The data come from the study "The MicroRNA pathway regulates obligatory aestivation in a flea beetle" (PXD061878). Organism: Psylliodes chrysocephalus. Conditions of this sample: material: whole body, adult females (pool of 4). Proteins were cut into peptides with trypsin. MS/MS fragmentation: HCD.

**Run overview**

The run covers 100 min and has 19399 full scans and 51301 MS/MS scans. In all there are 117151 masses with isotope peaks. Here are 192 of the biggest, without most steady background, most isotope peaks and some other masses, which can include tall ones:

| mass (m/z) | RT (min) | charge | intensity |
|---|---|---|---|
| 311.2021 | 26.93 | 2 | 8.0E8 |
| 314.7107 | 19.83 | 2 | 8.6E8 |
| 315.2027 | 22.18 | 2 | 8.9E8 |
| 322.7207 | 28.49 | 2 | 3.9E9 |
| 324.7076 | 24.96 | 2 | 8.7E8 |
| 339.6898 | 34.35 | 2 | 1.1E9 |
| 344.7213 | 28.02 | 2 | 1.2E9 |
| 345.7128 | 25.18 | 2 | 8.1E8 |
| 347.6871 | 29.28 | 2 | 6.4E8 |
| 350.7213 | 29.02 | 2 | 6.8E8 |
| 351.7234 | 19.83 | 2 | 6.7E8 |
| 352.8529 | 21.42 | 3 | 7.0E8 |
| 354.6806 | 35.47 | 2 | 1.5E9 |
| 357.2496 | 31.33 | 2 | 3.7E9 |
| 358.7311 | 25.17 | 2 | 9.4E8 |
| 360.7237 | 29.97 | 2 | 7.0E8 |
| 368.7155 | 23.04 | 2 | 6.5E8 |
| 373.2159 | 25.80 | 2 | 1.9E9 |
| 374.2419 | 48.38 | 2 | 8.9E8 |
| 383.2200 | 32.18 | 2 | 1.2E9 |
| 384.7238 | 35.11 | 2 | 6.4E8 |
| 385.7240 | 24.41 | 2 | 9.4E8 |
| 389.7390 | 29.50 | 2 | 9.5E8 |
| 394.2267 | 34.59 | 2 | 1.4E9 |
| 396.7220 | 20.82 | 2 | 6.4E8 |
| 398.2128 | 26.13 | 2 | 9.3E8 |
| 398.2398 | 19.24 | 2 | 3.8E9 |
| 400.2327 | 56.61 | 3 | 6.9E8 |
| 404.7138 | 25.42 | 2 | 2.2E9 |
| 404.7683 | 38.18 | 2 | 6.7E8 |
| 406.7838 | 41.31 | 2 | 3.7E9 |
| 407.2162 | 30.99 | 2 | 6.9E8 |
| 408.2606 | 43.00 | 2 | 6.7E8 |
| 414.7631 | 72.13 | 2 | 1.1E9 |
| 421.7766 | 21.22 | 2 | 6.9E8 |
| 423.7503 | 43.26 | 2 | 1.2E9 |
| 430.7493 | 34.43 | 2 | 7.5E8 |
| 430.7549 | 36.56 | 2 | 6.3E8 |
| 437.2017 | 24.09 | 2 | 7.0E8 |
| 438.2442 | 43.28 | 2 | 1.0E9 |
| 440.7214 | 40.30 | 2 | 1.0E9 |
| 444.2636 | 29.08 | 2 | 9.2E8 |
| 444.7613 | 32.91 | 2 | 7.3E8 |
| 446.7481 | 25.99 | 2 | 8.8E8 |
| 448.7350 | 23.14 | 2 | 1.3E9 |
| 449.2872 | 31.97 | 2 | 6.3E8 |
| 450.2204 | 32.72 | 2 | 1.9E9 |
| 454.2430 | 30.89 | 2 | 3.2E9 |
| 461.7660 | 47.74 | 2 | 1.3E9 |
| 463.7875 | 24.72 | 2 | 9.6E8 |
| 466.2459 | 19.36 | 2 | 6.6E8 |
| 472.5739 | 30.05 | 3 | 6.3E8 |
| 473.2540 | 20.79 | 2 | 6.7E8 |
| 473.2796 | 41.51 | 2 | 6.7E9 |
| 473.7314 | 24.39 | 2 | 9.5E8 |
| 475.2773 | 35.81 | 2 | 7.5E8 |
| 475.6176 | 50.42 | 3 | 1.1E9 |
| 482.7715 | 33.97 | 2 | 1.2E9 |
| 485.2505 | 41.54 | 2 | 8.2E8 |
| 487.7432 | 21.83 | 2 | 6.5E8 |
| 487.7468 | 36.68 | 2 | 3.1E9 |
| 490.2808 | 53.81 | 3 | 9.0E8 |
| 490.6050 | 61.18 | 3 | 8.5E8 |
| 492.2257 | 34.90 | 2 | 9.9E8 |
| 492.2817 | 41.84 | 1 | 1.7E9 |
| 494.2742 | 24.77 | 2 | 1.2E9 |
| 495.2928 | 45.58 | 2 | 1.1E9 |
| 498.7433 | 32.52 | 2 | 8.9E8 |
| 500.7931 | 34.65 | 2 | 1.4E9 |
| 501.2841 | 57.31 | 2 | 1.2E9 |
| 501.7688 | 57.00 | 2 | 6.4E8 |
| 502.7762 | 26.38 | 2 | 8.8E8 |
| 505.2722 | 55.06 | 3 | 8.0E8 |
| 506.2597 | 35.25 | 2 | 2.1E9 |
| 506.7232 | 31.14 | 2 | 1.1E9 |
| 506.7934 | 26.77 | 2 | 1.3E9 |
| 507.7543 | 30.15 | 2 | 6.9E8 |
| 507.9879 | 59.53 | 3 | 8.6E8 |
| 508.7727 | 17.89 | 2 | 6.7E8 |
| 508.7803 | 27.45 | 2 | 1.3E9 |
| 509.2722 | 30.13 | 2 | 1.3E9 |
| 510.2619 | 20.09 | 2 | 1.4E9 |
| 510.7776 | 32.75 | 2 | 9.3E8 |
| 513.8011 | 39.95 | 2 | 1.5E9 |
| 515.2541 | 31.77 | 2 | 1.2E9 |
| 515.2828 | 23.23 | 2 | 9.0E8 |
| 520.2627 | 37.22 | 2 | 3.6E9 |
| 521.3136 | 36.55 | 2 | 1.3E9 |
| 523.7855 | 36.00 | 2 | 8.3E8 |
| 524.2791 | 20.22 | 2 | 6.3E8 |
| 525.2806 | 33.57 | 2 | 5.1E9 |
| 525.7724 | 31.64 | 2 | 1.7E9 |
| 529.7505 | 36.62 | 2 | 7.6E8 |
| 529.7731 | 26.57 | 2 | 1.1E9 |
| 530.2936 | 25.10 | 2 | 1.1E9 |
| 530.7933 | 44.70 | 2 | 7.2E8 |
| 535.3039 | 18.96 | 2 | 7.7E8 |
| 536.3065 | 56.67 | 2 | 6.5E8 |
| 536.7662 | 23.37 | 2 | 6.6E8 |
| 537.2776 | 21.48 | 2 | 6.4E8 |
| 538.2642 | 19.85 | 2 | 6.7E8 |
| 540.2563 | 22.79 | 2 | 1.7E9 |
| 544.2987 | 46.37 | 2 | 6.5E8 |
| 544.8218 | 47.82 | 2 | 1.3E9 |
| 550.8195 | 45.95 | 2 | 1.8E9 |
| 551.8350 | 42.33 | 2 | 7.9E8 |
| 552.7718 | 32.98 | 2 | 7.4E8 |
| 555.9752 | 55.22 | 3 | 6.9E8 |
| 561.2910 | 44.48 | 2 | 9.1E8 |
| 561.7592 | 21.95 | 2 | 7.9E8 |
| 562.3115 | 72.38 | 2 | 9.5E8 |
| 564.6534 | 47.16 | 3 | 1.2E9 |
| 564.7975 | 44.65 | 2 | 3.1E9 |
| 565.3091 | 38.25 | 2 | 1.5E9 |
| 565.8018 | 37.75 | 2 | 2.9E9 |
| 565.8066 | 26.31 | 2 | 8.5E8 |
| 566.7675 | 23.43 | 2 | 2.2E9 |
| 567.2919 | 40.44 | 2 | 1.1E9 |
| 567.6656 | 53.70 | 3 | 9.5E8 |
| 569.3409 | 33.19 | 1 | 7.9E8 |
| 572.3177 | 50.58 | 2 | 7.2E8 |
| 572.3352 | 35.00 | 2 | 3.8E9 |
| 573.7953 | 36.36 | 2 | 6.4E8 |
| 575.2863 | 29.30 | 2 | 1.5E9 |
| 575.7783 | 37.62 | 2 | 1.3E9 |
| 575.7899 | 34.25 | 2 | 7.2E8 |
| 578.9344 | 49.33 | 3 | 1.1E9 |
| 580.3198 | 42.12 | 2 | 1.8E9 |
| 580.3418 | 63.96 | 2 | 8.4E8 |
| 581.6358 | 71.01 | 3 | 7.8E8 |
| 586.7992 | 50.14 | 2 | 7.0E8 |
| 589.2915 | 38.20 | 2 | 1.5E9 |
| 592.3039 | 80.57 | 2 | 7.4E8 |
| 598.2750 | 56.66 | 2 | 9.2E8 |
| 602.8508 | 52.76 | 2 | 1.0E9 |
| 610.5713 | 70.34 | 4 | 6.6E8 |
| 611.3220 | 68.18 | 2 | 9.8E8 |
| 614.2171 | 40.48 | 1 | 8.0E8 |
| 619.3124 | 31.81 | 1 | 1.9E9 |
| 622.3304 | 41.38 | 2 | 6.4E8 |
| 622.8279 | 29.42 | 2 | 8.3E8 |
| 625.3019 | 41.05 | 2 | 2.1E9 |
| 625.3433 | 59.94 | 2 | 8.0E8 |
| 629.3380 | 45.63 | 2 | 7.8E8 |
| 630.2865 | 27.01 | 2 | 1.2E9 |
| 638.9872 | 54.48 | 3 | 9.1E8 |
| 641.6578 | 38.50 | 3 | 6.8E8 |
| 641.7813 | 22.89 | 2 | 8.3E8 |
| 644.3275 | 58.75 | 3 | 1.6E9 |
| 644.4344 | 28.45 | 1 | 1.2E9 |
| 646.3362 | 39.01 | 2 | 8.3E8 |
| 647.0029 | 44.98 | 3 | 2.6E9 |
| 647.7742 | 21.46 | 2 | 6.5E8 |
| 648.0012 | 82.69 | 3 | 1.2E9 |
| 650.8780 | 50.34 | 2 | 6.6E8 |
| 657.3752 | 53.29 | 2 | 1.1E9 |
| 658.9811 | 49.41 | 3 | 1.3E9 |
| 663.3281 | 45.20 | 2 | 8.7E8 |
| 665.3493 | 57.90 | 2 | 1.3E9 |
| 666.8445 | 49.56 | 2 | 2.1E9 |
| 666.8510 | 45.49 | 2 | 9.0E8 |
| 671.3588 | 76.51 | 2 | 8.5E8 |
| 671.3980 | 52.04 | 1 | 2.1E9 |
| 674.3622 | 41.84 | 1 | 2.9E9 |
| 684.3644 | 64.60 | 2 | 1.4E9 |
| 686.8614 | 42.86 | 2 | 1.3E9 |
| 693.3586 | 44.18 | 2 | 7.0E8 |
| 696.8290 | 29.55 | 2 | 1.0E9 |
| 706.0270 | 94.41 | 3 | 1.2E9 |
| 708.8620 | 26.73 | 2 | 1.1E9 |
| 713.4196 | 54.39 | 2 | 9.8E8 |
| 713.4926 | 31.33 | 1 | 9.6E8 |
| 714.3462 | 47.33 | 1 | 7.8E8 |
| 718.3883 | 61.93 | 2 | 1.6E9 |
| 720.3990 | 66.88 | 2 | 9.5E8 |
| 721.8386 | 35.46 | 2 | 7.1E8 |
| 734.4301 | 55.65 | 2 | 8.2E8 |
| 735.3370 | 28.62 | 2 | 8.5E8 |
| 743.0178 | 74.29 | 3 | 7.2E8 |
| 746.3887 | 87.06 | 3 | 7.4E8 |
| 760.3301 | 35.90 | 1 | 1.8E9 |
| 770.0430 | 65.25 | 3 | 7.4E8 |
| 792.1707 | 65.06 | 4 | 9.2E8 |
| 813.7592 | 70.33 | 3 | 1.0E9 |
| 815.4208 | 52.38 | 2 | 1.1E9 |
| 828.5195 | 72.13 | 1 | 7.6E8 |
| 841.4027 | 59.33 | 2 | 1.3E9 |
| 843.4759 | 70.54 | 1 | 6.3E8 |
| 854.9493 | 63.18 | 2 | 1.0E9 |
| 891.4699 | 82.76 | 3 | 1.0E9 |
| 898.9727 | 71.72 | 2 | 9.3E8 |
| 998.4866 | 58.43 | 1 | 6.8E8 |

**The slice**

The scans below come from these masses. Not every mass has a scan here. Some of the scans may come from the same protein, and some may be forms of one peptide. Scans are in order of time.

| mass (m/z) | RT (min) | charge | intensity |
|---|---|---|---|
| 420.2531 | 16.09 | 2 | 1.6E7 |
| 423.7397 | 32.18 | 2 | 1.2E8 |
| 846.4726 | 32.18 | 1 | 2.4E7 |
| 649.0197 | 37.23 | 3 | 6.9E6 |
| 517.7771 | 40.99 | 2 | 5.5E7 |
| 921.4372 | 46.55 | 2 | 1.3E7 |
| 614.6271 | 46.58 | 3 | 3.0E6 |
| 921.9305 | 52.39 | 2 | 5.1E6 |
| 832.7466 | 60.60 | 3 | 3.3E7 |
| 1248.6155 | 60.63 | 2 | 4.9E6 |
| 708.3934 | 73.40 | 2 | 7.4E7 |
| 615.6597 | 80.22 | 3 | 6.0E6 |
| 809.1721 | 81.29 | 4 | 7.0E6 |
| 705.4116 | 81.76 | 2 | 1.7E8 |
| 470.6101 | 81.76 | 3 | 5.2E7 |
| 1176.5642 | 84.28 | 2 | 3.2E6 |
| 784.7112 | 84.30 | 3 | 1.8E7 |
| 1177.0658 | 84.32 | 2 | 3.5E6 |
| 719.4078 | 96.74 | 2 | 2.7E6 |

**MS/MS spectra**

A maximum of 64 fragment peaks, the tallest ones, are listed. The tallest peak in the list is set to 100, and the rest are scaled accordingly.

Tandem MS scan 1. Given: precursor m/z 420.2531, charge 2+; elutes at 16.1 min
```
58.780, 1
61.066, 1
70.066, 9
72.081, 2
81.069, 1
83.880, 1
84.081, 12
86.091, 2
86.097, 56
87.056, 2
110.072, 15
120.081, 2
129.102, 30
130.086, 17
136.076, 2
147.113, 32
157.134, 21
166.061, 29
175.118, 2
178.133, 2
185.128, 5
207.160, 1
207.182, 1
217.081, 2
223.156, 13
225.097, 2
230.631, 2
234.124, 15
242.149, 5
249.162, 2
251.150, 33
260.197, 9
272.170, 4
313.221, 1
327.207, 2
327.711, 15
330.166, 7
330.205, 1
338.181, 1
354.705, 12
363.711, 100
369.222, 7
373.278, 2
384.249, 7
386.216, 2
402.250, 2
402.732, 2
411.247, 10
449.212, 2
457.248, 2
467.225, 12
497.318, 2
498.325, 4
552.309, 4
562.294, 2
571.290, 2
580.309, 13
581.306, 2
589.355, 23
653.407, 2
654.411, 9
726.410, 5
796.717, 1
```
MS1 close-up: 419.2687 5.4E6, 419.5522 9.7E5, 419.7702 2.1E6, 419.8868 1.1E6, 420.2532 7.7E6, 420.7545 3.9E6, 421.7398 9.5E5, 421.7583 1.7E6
Call: IHSEIIK, probability 60%; or IHSEILK, probability 35%
Leucine and isoleucine cannot be told apart here.
Labelled peaks (top candidate):
m/z 147.113: y1
m/z 260.197: y2
m/z 373.278: y3
m/z 589.355: y5
m/z 726.410: y6
m/z 363.711: y6(2+)
m/z 251.150: b2
m/z 338.181: b3
m/z 467.225: b4
m/z 580.309: b5
m/z 129.102: y1-H2O
m/z 130.086: y1-NH3
m/z 354.705: y6-H2O(2+)
m/z 449.212: b4-H2O
m/z 562.294: b5-H2O
m/z 223.156: a2
m/z 411.247: p-H2O(2+)
m/z 217.081: int SE
m/z 225.097: int HS
m/z 330.166: int SEI
m/z 84.081: K-NH3 immonium
m/z 86.097: L/I immonium
m/z 110.072: H immonium

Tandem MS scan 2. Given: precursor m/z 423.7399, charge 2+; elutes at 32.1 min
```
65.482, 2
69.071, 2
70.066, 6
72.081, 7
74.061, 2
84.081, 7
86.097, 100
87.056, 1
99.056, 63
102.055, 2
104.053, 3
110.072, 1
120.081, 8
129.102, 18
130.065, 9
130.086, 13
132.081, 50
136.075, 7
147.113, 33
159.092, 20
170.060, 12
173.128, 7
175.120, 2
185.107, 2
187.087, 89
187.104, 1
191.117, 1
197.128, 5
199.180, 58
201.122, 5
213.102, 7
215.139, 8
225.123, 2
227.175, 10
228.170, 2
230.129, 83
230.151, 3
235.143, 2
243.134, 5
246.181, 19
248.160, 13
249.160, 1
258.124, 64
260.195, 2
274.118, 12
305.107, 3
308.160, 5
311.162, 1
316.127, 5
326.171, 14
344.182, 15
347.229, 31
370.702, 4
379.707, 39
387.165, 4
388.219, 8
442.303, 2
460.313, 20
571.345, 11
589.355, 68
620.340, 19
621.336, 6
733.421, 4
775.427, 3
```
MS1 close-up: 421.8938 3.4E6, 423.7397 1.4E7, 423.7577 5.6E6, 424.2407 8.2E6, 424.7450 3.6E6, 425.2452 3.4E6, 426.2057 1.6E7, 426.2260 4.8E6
Call: AWEITVK, probability 99%
Labelled peaks:
m/z 147.113: y1
m/z 246.181: y2
m/z 347.229: y3
m/z 460.313: y4
m/z 589.355: y5
m/z 775.427: y6
m/z 388.219: y6(2+)
m/z 258.124: b2
m/z 387.165: b3
m/z 129.102: y1-H2O
m/z 130.086: y1-NH3
m/z 228.170: y2-H2O
m/z 442.303: y4-H2O
m/z 571.345: y5-H2O
m/z 379.707: y6-NH3(2+)
m/z 230.129: a2
m/z 173.128: int TV-CO
m/z 197.128: int IT-H2O
m/z 201.122: int TV
m/z 215.139: int IT
m/z 225.123: int EI-H2O
m/z 243.134: int EI
m/z 316.127: int WE
m/z 326.171: int EIT-H2O
m/z 344.182: int EIT
m/z 72.081: V immonium
m/z 74.061: T immonium
m/z 84.081: K-NH3 immonium
m/z 86.097: L/I immonium
m/z 102.055: E immonium
m/z 159.092: W immonium

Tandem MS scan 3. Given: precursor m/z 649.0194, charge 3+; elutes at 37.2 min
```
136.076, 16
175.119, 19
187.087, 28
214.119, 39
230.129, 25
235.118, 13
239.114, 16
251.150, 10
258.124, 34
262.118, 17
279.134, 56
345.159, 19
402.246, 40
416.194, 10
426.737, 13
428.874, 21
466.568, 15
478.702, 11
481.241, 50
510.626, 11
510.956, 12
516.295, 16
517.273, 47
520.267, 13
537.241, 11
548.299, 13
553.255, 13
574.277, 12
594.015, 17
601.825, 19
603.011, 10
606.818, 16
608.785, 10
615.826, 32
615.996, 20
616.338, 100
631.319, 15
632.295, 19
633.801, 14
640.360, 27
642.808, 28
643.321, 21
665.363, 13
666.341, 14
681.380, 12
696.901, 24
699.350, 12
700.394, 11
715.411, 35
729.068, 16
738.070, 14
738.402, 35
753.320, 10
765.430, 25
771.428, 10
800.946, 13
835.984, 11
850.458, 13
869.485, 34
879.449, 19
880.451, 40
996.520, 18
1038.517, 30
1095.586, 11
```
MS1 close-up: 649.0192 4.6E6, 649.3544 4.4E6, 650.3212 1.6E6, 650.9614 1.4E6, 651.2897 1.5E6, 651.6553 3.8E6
Call: VNMAHLAIVGSHVVN(+0.98)GVAR, probability 99%
Labelled peaks:
m/z 175.119: y1
m/z 402.246: y4
m/z 517.273: y5
m/z 616.338: y6
m/z 715.411: y7
m/z 426.737: y8(2+)
m/z 996.520: y10
m/z 1095.586: y11
m/z 548.299: y11(2+)
m/z 640.360: y13(2+)
m/z 696.901: y14(2+)
m/z 765.430: y15(2+)
m/z 800.946: y16(2+)
m/z 615.996: y18(3+)
m/z 214.119: b2
m/z 345.159: b3
m/z 416.194: b4
m/z 553.255: b5
m/z 666.341: b6
m/z 850.458: b8
m/z 615.826: b12(2+)
m/z 665.363: b13(2+)
m/z 606.818: b12-H2O(2+)
m/z 251.150: int HL

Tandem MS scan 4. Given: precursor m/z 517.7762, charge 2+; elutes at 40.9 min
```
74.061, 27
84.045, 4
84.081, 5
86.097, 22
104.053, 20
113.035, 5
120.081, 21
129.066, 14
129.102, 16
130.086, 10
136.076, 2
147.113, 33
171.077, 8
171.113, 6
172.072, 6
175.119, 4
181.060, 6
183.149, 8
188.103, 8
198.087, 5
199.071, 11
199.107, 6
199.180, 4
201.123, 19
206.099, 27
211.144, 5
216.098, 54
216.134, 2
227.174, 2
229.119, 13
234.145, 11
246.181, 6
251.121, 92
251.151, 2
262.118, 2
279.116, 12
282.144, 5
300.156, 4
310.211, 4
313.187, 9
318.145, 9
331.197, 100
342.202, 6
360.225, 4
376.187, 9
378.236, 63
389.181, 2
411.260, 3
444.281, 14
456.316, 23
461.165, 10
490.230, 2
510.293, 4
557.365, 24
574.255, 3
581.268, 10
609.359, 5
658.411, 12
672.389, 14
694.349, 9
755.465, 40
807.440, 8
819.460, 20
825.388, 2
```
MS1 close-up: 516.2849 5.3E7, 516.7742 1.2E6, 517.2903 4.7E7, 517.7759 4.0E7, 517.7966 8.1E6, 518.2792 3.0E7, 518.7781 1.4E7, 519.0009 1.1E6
Call: TNFDLLPSK, probability 90%
Labelled peaks:
m/z 147.113: y1
m/z 234.145: y2
m/z 331.197: y3
m/z 444.281: y4
m/z 557.365: y5
m/z 672.389: y6
m/z 819.460: y7
m/z 216.098: b2
m/z 129.102: y1-H2O
m/z 130.086: y1-NH3
m/z 216.134: y2-H2O
m/z 313.187: y3-H2O
m/z 198.087: b2-H2O
m/z 199.071: b2-NH3
m/z 461.165: b4-NH3
m/z 574.255: b5-NH3
m/z 74.061: a1
m/z 188.103: a2
m/z 183.149: int LP-CO
m/z 199.180: int LL-CO
m/z 201.123: int DL-CO
m/z 211.144: int LP
m/z 227.174: int LL
m/z 229.119: int DL
m/z 262.118: int NF
m/z 342.202: int DLL
m/z 376.187: int FDL
m/z 411.260: int LLPS
m/z 490.230: int NFDL
m/z 84.081: K-NH3 immonium
m/z 86.097: L/I immonium
m/z 120.081: F immonium

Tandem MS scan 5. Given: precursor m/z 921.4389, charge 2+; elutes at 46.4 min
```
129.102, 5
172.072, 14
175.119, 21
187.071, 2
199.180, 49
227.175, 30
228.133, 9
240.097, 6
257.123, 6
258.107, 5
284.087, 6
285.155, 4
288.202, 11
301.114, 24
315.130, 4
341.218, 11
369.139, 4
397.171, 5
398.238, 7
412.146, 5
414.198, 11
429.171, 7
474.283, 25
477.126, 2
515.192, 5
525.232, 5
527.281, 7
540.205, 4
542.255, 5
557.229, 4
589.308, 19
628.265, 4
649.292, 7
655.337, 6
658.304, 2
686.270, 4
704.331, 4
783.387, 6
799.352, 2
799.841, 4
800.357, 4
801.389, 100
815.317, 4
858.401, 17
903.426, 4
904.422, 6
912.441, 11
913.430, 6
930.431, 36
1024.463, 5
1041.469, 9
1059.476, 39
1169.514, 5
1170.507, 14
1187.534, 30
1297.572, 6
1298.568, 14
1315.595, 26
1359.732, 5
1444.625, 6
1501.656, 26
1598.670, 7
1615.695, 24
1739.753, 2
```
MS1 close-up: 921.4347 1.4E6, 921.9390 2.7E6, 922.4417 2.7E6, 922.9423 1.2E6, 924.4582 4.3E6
Call: IINGEQQEEPDDWLR, probability 99%
Labelled peaks:
m/z 175.119: y1
m/z 288.202: y2
m/z 474.283: y3
m/z 589.308: y4
m/z 704.331: y5
m/z 801.389: y6
m/z 930.431: y7
m/z 1059.476: y8
m/z 1187.534: y9
m/z 1315.595: y10
m/z 658.304: y10(2+)
m/z 1444.625: y11
m/z 1501.656: y12
m/z 1615.695: y13
m/z 227.175: b2
m/z 341.218: b3
m/z 398.238: b4
m/z 527.281: b5
m/z 655.337: b6
m/z 912.441: b8
m/z 1041.469: b9
m/z 1169.514: y9-H2O
m/z 1170.507: y9-NH3
m/z 1297.572: y10-H2O
m/z 1298.568: y10-NH3
m/z 649.292: y10-H2O(2+)
m/z 1598.670: y13-NH3
m/z 799.352: y13-H2O(2+)
m/z 799.841: y13-NH3(2+)
m/z 1024.463: b9-NH3
m/z 199.180: a2
m/z 172.072: int NG
m/z 187.071: int GE
m/z 228.133: int IN
m/z 240.097: int EQ-H2O
m/z 257.123: int QQ
m/z 258.107: int EQ
m/z 285.155: int ING
m/z 301.114: int NGE
m/z 315.130: int GEQ
m/z 414.198: int INGE
m/z 429.171: int NGEQ

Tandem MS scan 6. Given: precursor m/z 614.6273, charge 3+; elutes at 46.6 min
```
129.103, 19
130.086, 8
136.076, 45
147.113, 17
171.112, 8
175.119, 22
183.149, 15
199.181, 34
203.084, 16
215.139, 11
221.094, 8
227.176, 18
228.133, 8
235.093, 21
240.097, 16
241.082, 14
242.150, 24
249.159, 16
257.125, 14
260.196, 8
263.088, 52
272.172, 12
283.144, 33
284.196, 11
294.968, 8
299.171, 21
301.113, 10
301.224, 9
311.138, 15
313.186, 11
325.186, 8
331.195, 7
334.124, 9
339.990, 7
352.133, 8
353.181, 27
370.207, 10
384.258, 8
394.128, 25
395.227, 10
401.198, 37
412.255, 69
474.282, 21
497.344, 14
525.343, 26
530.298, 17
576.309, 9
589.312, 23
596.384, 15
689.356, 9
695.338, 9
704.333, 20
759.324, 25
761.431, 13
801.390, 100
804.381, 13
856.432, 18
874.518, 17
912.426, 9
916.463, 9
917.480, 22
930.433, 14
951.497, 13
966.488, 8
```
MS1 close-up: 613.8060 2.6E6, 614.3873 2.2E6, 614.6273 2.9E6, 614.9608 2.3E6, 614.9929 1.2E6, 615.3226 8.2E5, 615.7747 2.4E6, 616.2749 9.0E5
The same neutral mass as scan 5, in a different charge state and at about the same time. The peaks in common include scan 5's b2, y1, y3, y4, y5, y6 and y7.
Call: IINGEQQEEPDDWLR, probability 99%
Labelled peaks:
m/z 175.119: y1
m/z 474.282: y3
m/z 589.312: y4
m/z 704.333: y5
m/z 801.390: y6
m/z 401.198: y6(2+)
m/z 930.433: y7
m/z 227.176: b2
m/z 199.181: a2
m/z 301.113: int NGE

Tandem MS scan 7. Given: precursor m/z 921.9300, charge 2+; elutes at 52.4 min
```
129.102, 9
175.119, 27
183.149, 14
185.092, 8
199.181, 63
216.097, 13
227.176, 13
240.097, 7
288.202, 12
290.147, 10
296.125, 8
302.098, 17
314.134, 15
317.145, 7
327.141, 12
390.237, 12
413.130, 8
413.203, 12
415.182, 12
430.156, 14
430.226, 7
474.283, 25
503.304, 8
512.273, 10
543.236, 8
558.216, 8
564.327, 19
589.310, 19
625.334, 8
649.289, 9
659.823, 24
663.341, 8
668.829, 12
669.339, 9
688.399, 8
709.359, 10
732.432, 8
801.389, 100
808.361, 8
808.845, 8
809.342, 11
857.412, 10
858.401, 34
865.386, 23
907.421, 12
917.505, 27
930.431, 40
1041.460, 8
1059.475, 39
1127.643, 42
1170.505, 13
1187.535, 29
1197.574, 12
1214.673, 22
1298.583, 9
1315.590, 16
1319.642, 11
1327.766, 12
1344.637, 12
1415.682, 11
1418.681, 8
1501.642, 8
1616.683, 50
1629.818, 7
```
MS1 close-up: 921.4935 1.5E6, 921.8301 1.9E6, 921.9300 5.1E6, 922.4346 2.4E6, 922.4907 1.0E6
Against scan 5, the neutral mass is about 0.98 Da heavier. The peaks in common include that scan's y2, y3, y4, y6, y7, y8, y9 and y10. Shifted by that mass: scan 5's y13 to 1616.683.
Call: IIN(+0.98)GEQQEEPDDWLR, probability 99%
Labelled peaks:
m/z 175.119: y1
m/z 288.202: y2
m/z 474.283: y3
m/z 589.310: y4
m/z 801.389: y6
m/z 930.431: y7
m/z 1059.475: y8
m/z 1187.535: y9
m/z 1315.590: y10
m/z 1616.683: y13
m/z 808.845: y13(2+)
m/z 865.386: y14(2+)
m/z 227.176: b2
m/z 1041.460: y8-H2O
m/z 1170.505: y9-NH3
m/z 649.289: y10-H2O(2+)
m/z 199.181: a2
m/z 302.098: int N(+0.98)GE
m/z 415.182: int IN(+0.98)GE
m/z 430.156: int N(+0.98)GEQ
m/z 809.342: y13(2+)+i

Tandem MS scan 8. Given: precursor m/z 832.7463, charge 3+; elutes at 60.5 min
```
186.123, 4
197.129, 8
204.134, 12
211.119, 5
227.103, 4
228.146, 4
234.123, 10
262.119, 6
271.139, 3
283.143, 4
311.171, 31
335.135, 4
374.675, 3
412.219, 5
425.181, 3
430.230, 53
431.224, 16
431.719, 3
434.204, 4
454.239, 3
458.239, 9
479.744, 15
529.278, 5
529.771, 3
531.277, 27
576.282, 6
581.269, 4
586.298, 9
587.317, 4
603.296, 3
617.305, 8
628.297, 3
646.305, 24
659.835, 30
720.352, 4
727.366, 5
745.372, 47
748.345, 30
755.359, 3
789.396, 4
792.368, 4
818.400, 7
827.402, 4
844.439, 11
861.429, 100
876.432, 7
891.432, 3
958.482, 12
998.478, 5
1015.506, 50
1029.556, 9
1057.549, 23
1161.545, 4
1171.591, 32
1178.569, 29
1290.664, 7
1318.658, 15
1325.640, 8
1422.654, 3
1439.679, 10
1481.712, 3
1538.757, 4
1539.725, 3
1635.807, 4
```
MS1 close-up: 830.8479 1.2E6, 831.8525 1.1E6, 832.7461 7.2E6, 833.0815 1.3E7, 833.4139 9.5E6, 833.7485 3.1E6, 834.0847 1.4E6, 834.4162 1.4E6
Call: ARPEYMLPVNFYGNVVDTPEGK, probability 99%
Labelled peaks:
m/z 204.134: y2
m/z 430.230: y4
m/z 531.277: y5
m/z 646.305: y6
m/z 745.372: y7
m/z 844.439: y8
m/z 1015.506: y10
m/z 1178.569: y11
m/z 1325.640: y12
m/z 1439.679: y13
m/z 1635.807: y15
m/z 818.400: y15(2+)
m/z 228.146: b2
m/z 454.239: b4
m/z 617.305: b5
m/z 748.345: b6
m/z 374.675: b6(2+)
m/z 861.429: b7
m/z 958.482: b8
m/z 479.744: b8(2+)
m/z 1057.549: b9
m/z 529.278: b9(2+)
m/z 1171.591: b10
m/z 586.298: b10(2+)
m/z 1318.658: b11
m/z 659.835: b11(2+)
m/z 1481.712: b12
m/z 1538.757: b13
m/z 876.432: b15(2+)
m/z 186.123: y2-H2O
m/z 412.219: y4-H2O
m/z 628.297: y6-H2O
m/z 727.366: y7-H2O
m/z 998.478: y10-NH3
m/z 1161.545: y11-NH3
m/z 581.269: y11-NH3(2+)
m/z 1422.654: y13-NH3
m/z 211.119: b2-NH3
m/z 720.352: a6
m/z 1029.556: a9
m/z 1290.664: a11
m/z 197.129: int PV
m/z 227.103: int PE
m/z 234.123: int NF-CO
m/z 262.119: int NF
m/z 271.139: int GNV
m/z 311.171: int PVN
m/z 335.135: int YGN
m/z 425.181: int NFY
m/z 434.204: int YGNV
m/z 458.239: int PVNF

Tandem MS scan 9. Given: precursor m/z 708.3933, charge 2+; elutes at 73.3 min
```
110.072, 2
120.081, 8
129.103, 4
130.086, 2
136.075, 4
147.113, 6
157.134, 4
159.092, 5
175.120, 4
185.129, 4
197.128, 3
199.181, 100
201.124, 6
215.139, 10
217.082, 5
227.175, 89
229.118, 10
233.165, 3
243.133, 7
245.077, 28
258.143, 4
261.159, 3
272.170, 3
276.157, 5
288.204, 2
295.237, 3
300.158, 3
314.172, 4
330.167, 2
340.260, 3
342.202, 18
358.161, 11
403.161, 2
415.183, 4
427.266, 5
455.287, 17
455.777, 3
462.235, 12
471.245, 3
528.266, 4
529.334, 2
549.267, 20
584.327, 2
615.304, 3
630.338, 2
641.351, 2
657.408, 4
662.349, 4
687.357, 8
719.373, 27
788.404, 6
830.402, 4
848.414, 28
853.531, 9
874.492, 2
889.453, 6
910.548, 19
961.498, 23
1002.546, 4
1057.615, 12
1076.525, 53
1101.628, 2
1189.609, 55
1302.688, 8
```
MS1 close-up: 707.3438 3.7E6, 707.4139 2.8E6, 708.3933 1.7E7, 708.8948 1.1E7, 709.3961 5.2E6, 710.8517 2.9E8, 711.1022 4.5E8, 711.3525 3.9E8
Call: ILIDIEGLSWEK, probability 99%
Labelled peaks:
m/z 147.113: y1
m/z 276.157: y2
m/z 462.235: y3
m/z 549.267: y4
m/z 662.349: y5
m/z 719.373: y6
m/z 848.414: y7
m/z 961.498: y8
m/z 1076.525: y9
m/z 1189.609: y10
m/z 1302.688: y11
m/z 227.175: b2
m/z 340.260: b3
m/z 455.287: b4
m/z 129.103: y1-H2O
m/z 130.086: y1-NH3
m/z 258.143: y2-H2O
m/z 830.402: y7-H2O
m/z 199.181: a2
m/z 201.124: int LS
m/z 215.139: int IE-CO
m/z 229.118: int ID
m/z 243.133: int IE
m/z 300.158: int IEG
m/z 342.202: int LID
m/z 358.161: int DIE
m/z 403.161: int SWE
m/z 415.183: int DIEG
m/z 471.245: int IDIE
m/z 159.092: W immonium

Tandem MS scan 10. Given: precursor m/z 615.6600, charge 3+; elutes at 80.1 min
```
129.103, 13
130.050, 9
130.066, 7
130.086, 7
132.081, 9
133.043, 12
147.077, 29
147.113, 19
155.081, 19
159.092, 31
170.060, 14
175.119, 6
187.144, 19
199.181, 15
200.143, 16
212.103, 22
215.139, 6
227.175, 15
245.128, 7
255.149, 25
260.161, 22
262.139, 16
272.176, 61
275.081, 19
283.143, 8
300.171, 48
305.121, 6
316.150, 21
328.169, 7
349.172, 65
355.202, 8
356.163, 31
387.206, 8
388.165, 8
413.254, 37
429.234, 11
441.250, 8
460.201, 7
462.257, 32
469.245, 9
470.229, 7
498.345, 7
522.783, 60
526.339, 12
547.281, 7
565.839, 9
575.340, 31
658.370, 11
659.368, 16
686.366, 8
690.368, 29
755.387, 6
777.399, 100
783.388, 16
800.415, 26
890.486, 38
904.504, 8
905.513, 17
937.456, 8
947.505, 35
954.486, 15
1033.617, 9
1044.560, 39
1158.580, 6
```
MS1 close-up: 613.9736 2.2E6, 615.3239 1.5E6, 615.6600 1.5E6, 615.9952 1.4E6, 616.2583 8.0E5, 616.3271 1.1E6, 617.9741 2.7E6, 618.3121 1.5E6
Call: WLLLC(+57.02)NPGLSDLISDK as its M+1 isotope, probability 99%
Labelled peaks:
m/z 147.113: y1
m/z 262.139: y2
m/z 349.172: y3
m/z 462.257: y4
m/z 575.340: y5
m/z 690.368: y6
m/z 777.399: y7
m/z 890.486: y8
m/z 947.505: y9
m/z 1044.560: y10
m/z 522.783: y10(2+)
m/z 300.171: b2
m/z 413.254: b3
m/z 526.339: b4
m/z 686.366: b5
m/z 800.415: b6
m/z 954.486: b8
m/z 129.103: y1-H2O
m/z 130.086: y1-NH3
m/z 783.388: b6-NH3
m/z 937.456: b8-NH3
m/z 272.176: a2
m/z 498.345: a4
m/z 155.081: int PG
m/z 199.181: int LL-CO
m/z 212.103: int NP
m/z 227.175: int LL
m/z 275.081: int C(+57.02)N
m/z 316.150: int LSD
m/z 387.206: int LLC(+57.02)
m/z 388.165: int LC(+57.02)N
m/z 429.234: int LSDL
m/z 133.043: C(cam) immonium
m/z 159.092: W immonium

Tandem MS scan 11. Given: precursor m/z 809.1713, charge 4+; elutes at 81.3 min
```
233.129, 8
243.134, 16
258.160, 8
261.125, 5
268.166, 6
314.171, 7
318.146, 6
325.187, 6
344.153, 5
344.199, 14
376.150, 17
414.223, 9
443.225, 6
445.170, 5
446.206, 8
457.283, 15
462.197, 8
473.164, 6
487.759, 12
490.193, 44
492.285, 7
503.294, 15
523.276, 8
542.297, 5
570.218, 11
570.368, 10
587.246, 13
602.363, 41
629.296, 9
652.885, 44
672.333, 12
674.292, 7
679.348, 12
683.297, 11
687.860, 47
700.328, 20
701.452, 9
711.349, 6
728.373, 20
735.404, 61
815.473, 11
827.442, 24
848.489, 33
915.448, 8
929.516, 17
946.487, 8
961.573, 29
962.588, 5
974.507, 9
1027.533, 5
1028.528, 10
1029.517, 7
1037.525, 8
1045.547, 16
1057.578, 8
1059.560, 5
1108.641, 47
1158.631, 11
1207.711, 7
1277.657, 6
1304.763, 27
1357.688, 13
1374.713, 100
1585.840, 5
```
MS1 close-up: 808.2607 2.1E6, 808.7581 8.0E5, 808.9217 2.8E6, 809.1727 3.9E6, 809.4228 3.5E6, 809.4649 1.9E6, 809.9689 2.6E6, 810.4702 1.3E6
Call: WVNTQVVFALPYDNPIPGYQNNVVNTLR as its M+2 isotope, probability 90%
Labelled peaks:
m/z 503.294: y4
m/z 602.363: y5
m/z 815.473: y7
m/z 929.516: y8
m/z 1057.578: y9
m/z 1277.657: y11
m/z 1374.713: y12
m/z 687.860: y12(2+)
m/z 1037.525: y18(2+)
m/z 728.373: b6
m/z 827.442: b7
m/z 974.507: b8
m/z 1045.547: b9
m/z 1158.631: b10
m/z 1357.688: y12-NH3
m/z 679.348: y12-NH3(2+)
m/z 735.404: y13-H2O(2+)
m/z 711.349: b6-NH3
m/z 1027.533: b9-H2O
m/z 1028.528: b9-NH3
m/z 258.160: a2
m/z 233.129: int PY-CO
m/z 261.125: int PY
m/z 268.166: int IPG
m/z 318.146: int PGY
m/z 325.187: int NPI
m/z 376.150: int PYD
m/z 443.225: int VNTQ
m/z 446.206: int PGYQ
m/z 490.193: int PYDN
m/z 587.246: int PYDNP
m/z 674.292: int PGYQNN
m/z 700.328: int PYDNPI

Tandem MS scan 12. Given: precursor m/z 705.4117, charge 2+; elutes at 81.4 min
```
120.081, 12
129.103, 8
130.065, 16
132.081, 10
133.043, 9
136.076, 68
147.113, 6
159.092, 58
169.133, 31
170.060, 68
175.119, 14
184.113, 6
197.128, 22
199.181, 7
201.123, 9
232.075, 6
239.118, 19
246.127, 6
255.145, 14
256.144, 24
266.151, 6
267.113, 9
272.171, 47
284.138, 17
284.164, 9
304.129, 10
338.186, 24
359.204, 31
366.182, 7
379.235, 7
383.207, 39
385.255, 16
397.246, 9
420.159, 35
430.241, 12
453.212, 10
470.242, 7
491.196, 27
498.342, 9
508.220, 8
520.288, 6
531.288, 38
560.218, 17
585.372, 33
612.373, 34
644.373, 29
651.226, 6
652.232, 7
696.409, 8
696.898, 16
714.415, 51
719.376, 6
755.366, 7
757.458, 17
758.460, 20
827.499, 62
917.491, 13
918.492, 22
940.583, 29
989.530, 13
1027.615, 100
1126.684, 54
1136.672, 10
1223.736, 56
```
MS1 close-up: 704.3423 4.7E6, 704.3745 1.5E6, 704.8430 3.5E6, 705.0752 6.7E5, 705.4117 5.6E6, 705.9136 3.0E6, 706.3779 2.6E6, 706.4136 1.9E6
Call: WPVSLLESILPR, probability 99%
Labelled peaks:
m/z 175.119: y1
m/z 272.171: y2
m/z 385.255: y3
m/z 498.342: y4
m/z 585.372: y5
m/z 714.415: y6
m/z 827.499: y7
m/z 940.583: y8
m/z 1027.615: y9
m/z 1126.684: y10
m/z 1223.736: y11
m/z 612.373: y11(2+)
m/z 284.138: b2
m/z 383.207: b3
m/z 470.242: b4
m/z 696.409: b6
m/z 255.145: y2-NH3
m/z 256.144: a2
m/z 696.898: p-NH3(2+)
m/z 169.133: int PV-CO
m/z 197.128: int PV
m/z 201.123: int SL
m/z 397.246: int PVSL
m/z 159.092: W immonium

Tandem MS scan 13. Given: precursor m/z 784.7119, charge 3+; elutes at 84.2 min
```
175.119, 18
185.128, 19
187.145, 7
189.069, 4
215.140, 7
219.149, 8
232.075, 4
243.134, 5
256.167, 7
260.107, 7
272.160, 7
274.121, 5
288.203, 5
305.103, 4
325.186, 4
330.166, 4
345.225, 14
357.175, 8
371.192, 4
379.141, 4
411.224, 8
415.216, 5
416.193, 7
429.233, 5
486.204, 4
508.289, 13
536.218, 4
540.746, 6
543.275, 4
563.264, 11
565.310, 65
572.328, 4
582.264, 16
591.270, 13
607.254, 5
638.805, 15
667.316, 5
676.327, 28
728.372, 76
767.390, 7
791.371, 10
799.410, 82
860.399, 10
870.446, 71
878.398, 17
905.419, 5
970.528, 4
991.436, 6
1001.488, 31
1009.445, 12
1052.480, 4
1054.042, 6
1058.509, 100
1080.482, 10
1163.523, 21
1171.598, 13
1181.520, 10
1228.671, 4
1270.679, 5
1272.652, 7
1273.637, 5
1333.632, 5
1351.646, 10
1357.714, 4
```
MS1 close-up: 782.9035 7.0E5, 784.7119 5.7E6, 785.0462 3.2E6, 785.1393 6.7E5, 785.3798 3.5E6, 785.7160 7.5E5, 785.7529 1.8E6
Call: LAAC(+57.02)FLDSMATLGMAAYGYGIR, probability 99%
Labelled peaks:
m/z 175.119: y1
m/z 288.203: y2
m/z 345.225: y3
m/z 508.289: y4
m/z 565.310: y5
m/z 728.372: y6
m/z 799.410: y7
m/z 870.446: y8
m/z 1001.488: y9
m/z 1058.509: y10
m/z 1171.598: y11
m/z 1272.652: y12
m/z 185.128: b2
m/z 256.167: b3
m/z 416.193: b4
m/z 563.264: b5
m/z 791.371: b7
m/z 878.398: b8
m/z 1009.445: b9
m/z 1080.482: b10
m/z 1181.520: b11
m/z 1351.646: b13
m/z 860.399: b8-H2O
m/z 991.436: b9-H2O
m/z 1163.523: b11-H2O
m/z 1333.632: b13-H2O
m/z 187.145: int TL-CO
m/z 189.069: int GM
m/z 215.140: int TL
m/z 232.075: int AC(+57.02)
m/z 260.107: int GMA
m/z 272.160: int TLG
m/z 274.121: int MAA
m/z 379.141: int AC(+57.02)F
m/z 536.218: int C(+57.02)FLD

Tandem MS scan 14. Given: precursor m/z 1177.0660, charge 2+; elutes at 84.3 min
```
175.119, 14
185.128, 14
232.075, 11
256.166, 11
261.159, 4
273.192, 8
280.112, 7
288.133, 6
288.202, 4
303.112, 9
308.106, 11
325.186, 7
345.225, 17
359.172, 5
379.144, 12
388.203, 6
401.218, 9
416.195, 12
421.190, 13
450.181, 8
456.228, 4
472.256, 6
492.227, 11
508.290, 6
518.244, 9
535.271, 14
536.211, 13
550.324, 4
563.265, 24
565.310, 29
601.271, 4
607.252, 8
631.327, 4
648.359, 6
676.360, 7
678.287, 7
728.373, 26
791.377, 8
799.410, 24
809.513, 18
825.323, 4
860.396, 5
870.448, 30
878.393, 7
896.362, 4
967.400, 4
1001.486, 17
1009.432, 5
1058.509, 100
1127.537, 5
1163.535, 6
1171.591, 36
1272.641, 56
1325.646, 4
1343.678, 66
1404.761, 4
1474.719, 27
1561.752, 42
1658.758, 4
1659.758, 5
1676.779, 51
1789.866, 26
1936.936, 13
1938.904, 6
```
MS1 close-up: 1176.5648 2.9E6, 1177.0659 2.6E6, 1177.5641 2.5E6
Call: LAAC(+57.02)FLDSMATLGMAAYGYGIR as its M+1 isotope, probability 99%
Labelled peaks:
m/z 175.119: y1
m/z 288.202: y2
m/z 345.225: y3
m/z 508.290: y4
m/z 565.310: y5
m/z 728.373: y6
m/z 799.410: y7
m/z 870.448: y8
m/z 1001.486: y9
m/z 1058.509: y10
m/z 1171.591: y11
m/z 1272.641: y12
m/z 1343.678: y13
m/z 1474.719: y14
m/z 1561.752: y15
m/z 1676.779: y16
m/z 1789.866: y17
m/z 1936.936: y18
m/z 185.128: b2
m/z 256.166: b3
m/z 416.195: b4
m/z 563.265: b5
m/z 791.377: b7
m/z 1658.758: y16-H2O
m/z 1659.758: y16-NH3
m/z 860.396: b8-H2O
m/z 388.203: a4
m/z 535.271: a5
m/z 232.075: int AC(+57.02)
m/z 261.159: int FL
m/z 280.112: int C(+57.02)F-CO
m/z 303.112: int AAC(+57.02)
m/z 308.106: int C(+57.02)F
m/z 379.144: int AC(+57.02)F
m/z 421.190: int C(+57.02)FL
m/z 450.181: int AAC(+57.02)F
m/z 492.227: int AC(+57.02)FL

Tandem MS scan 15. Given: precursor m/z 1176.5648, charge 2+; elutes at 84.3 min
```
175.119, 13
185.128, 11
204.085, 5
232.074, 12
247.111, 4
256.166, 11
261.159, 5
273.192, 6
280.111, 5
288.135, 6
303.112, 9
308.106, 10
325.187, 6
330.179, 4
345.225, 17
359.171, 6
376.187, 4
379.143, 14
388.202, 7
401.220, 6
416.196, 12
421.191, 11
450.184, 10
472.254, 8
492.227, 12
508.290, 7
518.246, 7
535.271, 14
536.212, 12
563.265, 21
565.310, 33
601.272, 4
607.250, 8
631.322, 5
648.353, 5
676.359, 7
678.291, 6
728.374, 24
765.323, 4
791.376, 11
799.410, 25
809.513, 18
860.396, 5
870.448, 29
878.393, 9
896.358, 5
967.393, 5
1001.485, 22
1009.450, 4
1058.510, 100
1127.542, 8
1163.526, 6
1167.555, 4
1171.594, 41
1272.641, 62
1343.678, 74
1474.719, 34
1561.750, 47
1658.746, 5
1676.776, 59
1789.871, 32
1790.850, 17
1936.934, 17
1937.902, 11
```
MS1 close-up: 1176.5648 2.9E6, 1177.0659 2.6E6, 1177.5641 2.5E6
The same neutral mass as scan 13, in a different charge state and at about the same time. The peaks in common include scan 13's y5, y6, y7, y8, y9, y10, y11 and y12.
Call: LAAC(+57.02)FLDSMATLGMAAYGYGIR, probability 99%
Labelled peaks:
m/z 175.119: y1
m/z 345.225: y3
m/z 508.290: y4
m/z 565.310: y5
m/z 728.374: y6
m/z 799.410: y7
m/z 870.448: y8
m/z 1001.485: y9
m/z 1058.510: y10
m/z 1171.594: y11
m/z 1272.641: y12
m/z 1343.678: y13
m/z 1474.719: y14
m/z 1561.750: y15
m/z 1676.776: y16
m/z 1789.871: y17
m/z 1936.934: y18
m/z 185.128: b2
m/z 256.166: b3
m/z 416.196: b4
m/z 563.265: b5
m/z 791.376: b7
m/z 1009.450: b9
m/z 860.396: b8-H2O
m/z 1163.526: b11-H2O
m/z 388.202: a4
m/z 535.271: a5
m/z 1167.555: p-H2O(2+)
m/z 232.074: int AC(+57.02)
m/z 261.159: int FL
m/z 280.111: int C(+57.02)F-CO
m/z 303.112: int AAC(+57.02)
m/z 308.106: int C(+57.02)F
m/z 376.187: int FLD
m/z 379.143: int AC(+57.02)F
m/z 421.191: int C(+57.02)FL
m/z 450.184: int AAC(+57.02)F
m/z 492.227: int AC(+57.02)FL

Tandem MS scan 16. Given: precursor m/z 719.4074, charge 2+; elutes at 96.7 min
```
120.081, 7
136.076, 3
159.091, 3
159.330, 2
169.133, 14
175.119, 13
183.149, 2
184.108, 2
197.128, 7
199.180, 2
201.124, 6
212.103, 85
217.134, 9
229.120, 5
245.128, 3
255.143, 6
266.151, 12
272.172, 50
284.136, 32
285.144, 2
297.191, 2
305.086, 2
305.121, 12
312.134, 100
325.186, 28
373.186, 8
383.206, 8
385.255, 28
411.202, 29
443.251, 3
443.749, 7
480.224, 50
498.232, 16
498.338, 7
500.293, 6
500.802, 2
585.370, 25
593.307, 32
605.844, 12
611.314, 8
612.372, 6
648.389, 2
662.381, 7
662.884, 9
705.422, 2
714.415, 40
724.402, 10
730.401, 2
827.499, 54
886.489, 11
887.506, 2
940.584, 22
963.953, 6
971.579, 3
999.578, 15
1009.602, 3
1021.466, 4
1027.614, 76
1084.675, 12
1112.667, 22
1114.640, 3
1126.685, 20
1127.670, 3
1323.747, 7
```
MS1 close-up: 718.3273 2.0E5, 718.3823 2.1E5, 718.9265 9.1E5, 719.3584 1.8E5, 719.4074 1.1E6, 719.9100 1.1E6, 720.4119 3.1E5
Relative to scan 12, this peptide measures about 27.99 Da heavier. Recurring here: scan 12's y4, y5, y6, y7, y8, y9, y10 and y11(2+). Shifted by that mass: scan 12's b2 to 312.134, b3 to 411.202, b4 to 498.232, b6 to 724.402.
Call: (+27.99)-WPVSLLESILPR, probability 90%
Labelled peaks:
m/z 175.119: y1
m/z 272.172: y2
m/z 385.255: y3
m/z 498.338: y4
m/z 585.370: y5
m/z 714.415: y6
m/z 827.499: y7
m/z 940.584: y8
m/z 1027.614: y9
m/z 1126.685: y10
m/z 612.372: y11(2+)
m/z 312.134: b2
m/z 411.202: b3
m/z 498.232: b4
m/z 611.314: b5
m/z 724.402: b6
m/z 255.143: y2-NH3
m/z 1009.602: y9-H2O
m/z 480.224: b4-H2O
m/z 593.307: b5-H2O
m/z 284.136: a2
m/z 383.206: a3
m/z 169.133: int PV-CO
m/z 197.128: int PV
m/z 201.124: int SL
m/z 443.251: int SLLE
m/z 159.091: W immonium

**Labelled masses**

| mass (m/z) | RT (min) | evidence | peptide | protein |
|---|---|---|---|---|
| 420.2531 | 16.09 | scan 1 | IHSEIIK (I or L uncertain) | Alpha-1,4 glucan phosphorylase (A0A9P0CIF6) |
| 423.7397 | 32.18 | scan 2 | AWEITVK | Alpha-1,4 glucan phosphorylase (A0A9P0CIF6) |
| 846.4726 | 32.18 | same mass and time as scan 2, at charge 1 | AWEITVK | Alpha-1,4 glucan phosphorylase (A0A9P0CIF6) |
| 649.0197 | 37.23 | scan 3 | VNMAHLAIVGSHVVN(+0.98)GVAR | Alpha-1,4 glucan phosphorylase (A0A9P0CIF6) |
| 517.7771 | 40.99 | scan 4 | TNFDLLPSK | Alpha-1,4 glucan phosphorylase (A0A9P0CIF6) |
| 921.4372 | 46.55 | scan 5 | IINGEQQEEPDDWLR | Alpha-1,4 glucan phosphorylase (A0A9P0CIF6) |
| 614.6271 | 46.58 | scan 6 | IINGEQQEEPDDWLR | Alpha-1,4 glucan phosphorylase (A0A9P0CIF6) |
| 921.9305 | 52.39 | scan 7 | IIN(+0.98)GEQQEEPDDWLR | Alpha-1,4 glucan phosphorylase (A0A9P0CIF6) |
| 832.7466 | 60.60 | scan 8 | ARPEYMLPVNFYGNVVDTPEGK | Alpha-1,4 glucan phosphorylase (A0A9P0CIF6) |
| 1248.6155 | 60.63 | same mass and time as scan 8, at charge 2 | ARPEYMLPVNFYGNVVDTPEGK | Alpha-1,4 glucan phosphorylase (A0A9P0CIF6) |
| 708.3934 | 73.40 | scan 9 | ILIDIEGLSWEK | Alpha-1,4 glucan phosphorylase (A0A9P0CIF6) |
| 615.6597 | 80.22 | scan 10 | WLLLC(+57.02)NPGLSDLISDK as its M+1 isotope | Alpha-1,4 glucan phosphorylase (A0A9P0CIF6) |
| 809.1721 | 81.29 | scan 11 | WVNTQVVFALPYDNPIPGYQNNVVNTLR as its M+2 isotope | Alpha-1,4 glucan phosphorylase (A0A9P0CIF6) |
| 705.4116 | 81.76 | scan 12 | WPVSLLESILPR | Alpha-1,4 glucan phosphorylase (A0A9P0CIF6) |
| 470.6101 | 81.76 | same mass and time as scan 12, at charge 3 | WPVSLLESILPR | Alpha-1,4 glucan phosphorylase (A0A9P0CIF6) |
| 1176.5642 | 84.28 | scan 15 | LAAC(+57.02)FLDSMATLGMAAYGYGIR | Alpha-1,4 glucan phosphorylase (A0A9P0CIF6) |
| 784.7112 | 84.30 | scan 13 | LAAC(+57.02)FLDSMATLGMAAYGYGIR | Alpha-1,4 glucan phosphorylase (A0A9P0CIF6) |
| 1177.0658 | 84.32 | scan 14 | LAAC(+57.02)FLDSMATLGMAAYGYGIR as its M+1 isotope | Alpha-1,4 glucan phosphorylase (A0A9P0CIF6) |
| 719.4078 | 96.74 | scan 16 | (+27.99)-WPVSLLESILPR | Alpha-1,4 glucan phosphorylase (A0A9P0CIF6) |

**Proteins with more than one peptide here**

- Scans 1, 2, 3, 4, 5, 6, 7, 8, 9, 10, 11, 12, 13, 14, 15 and 16: 11 peptides of Alpha-1,4 glucan phosphorylase (PSYICH_LOCUS817, A0A9P0CIF6). These scans cover residues 140-161, 171-185, 193-214, 216-243, 325-333, 353-371, 388-399, 440-465 and 492-507 of its 847 residues.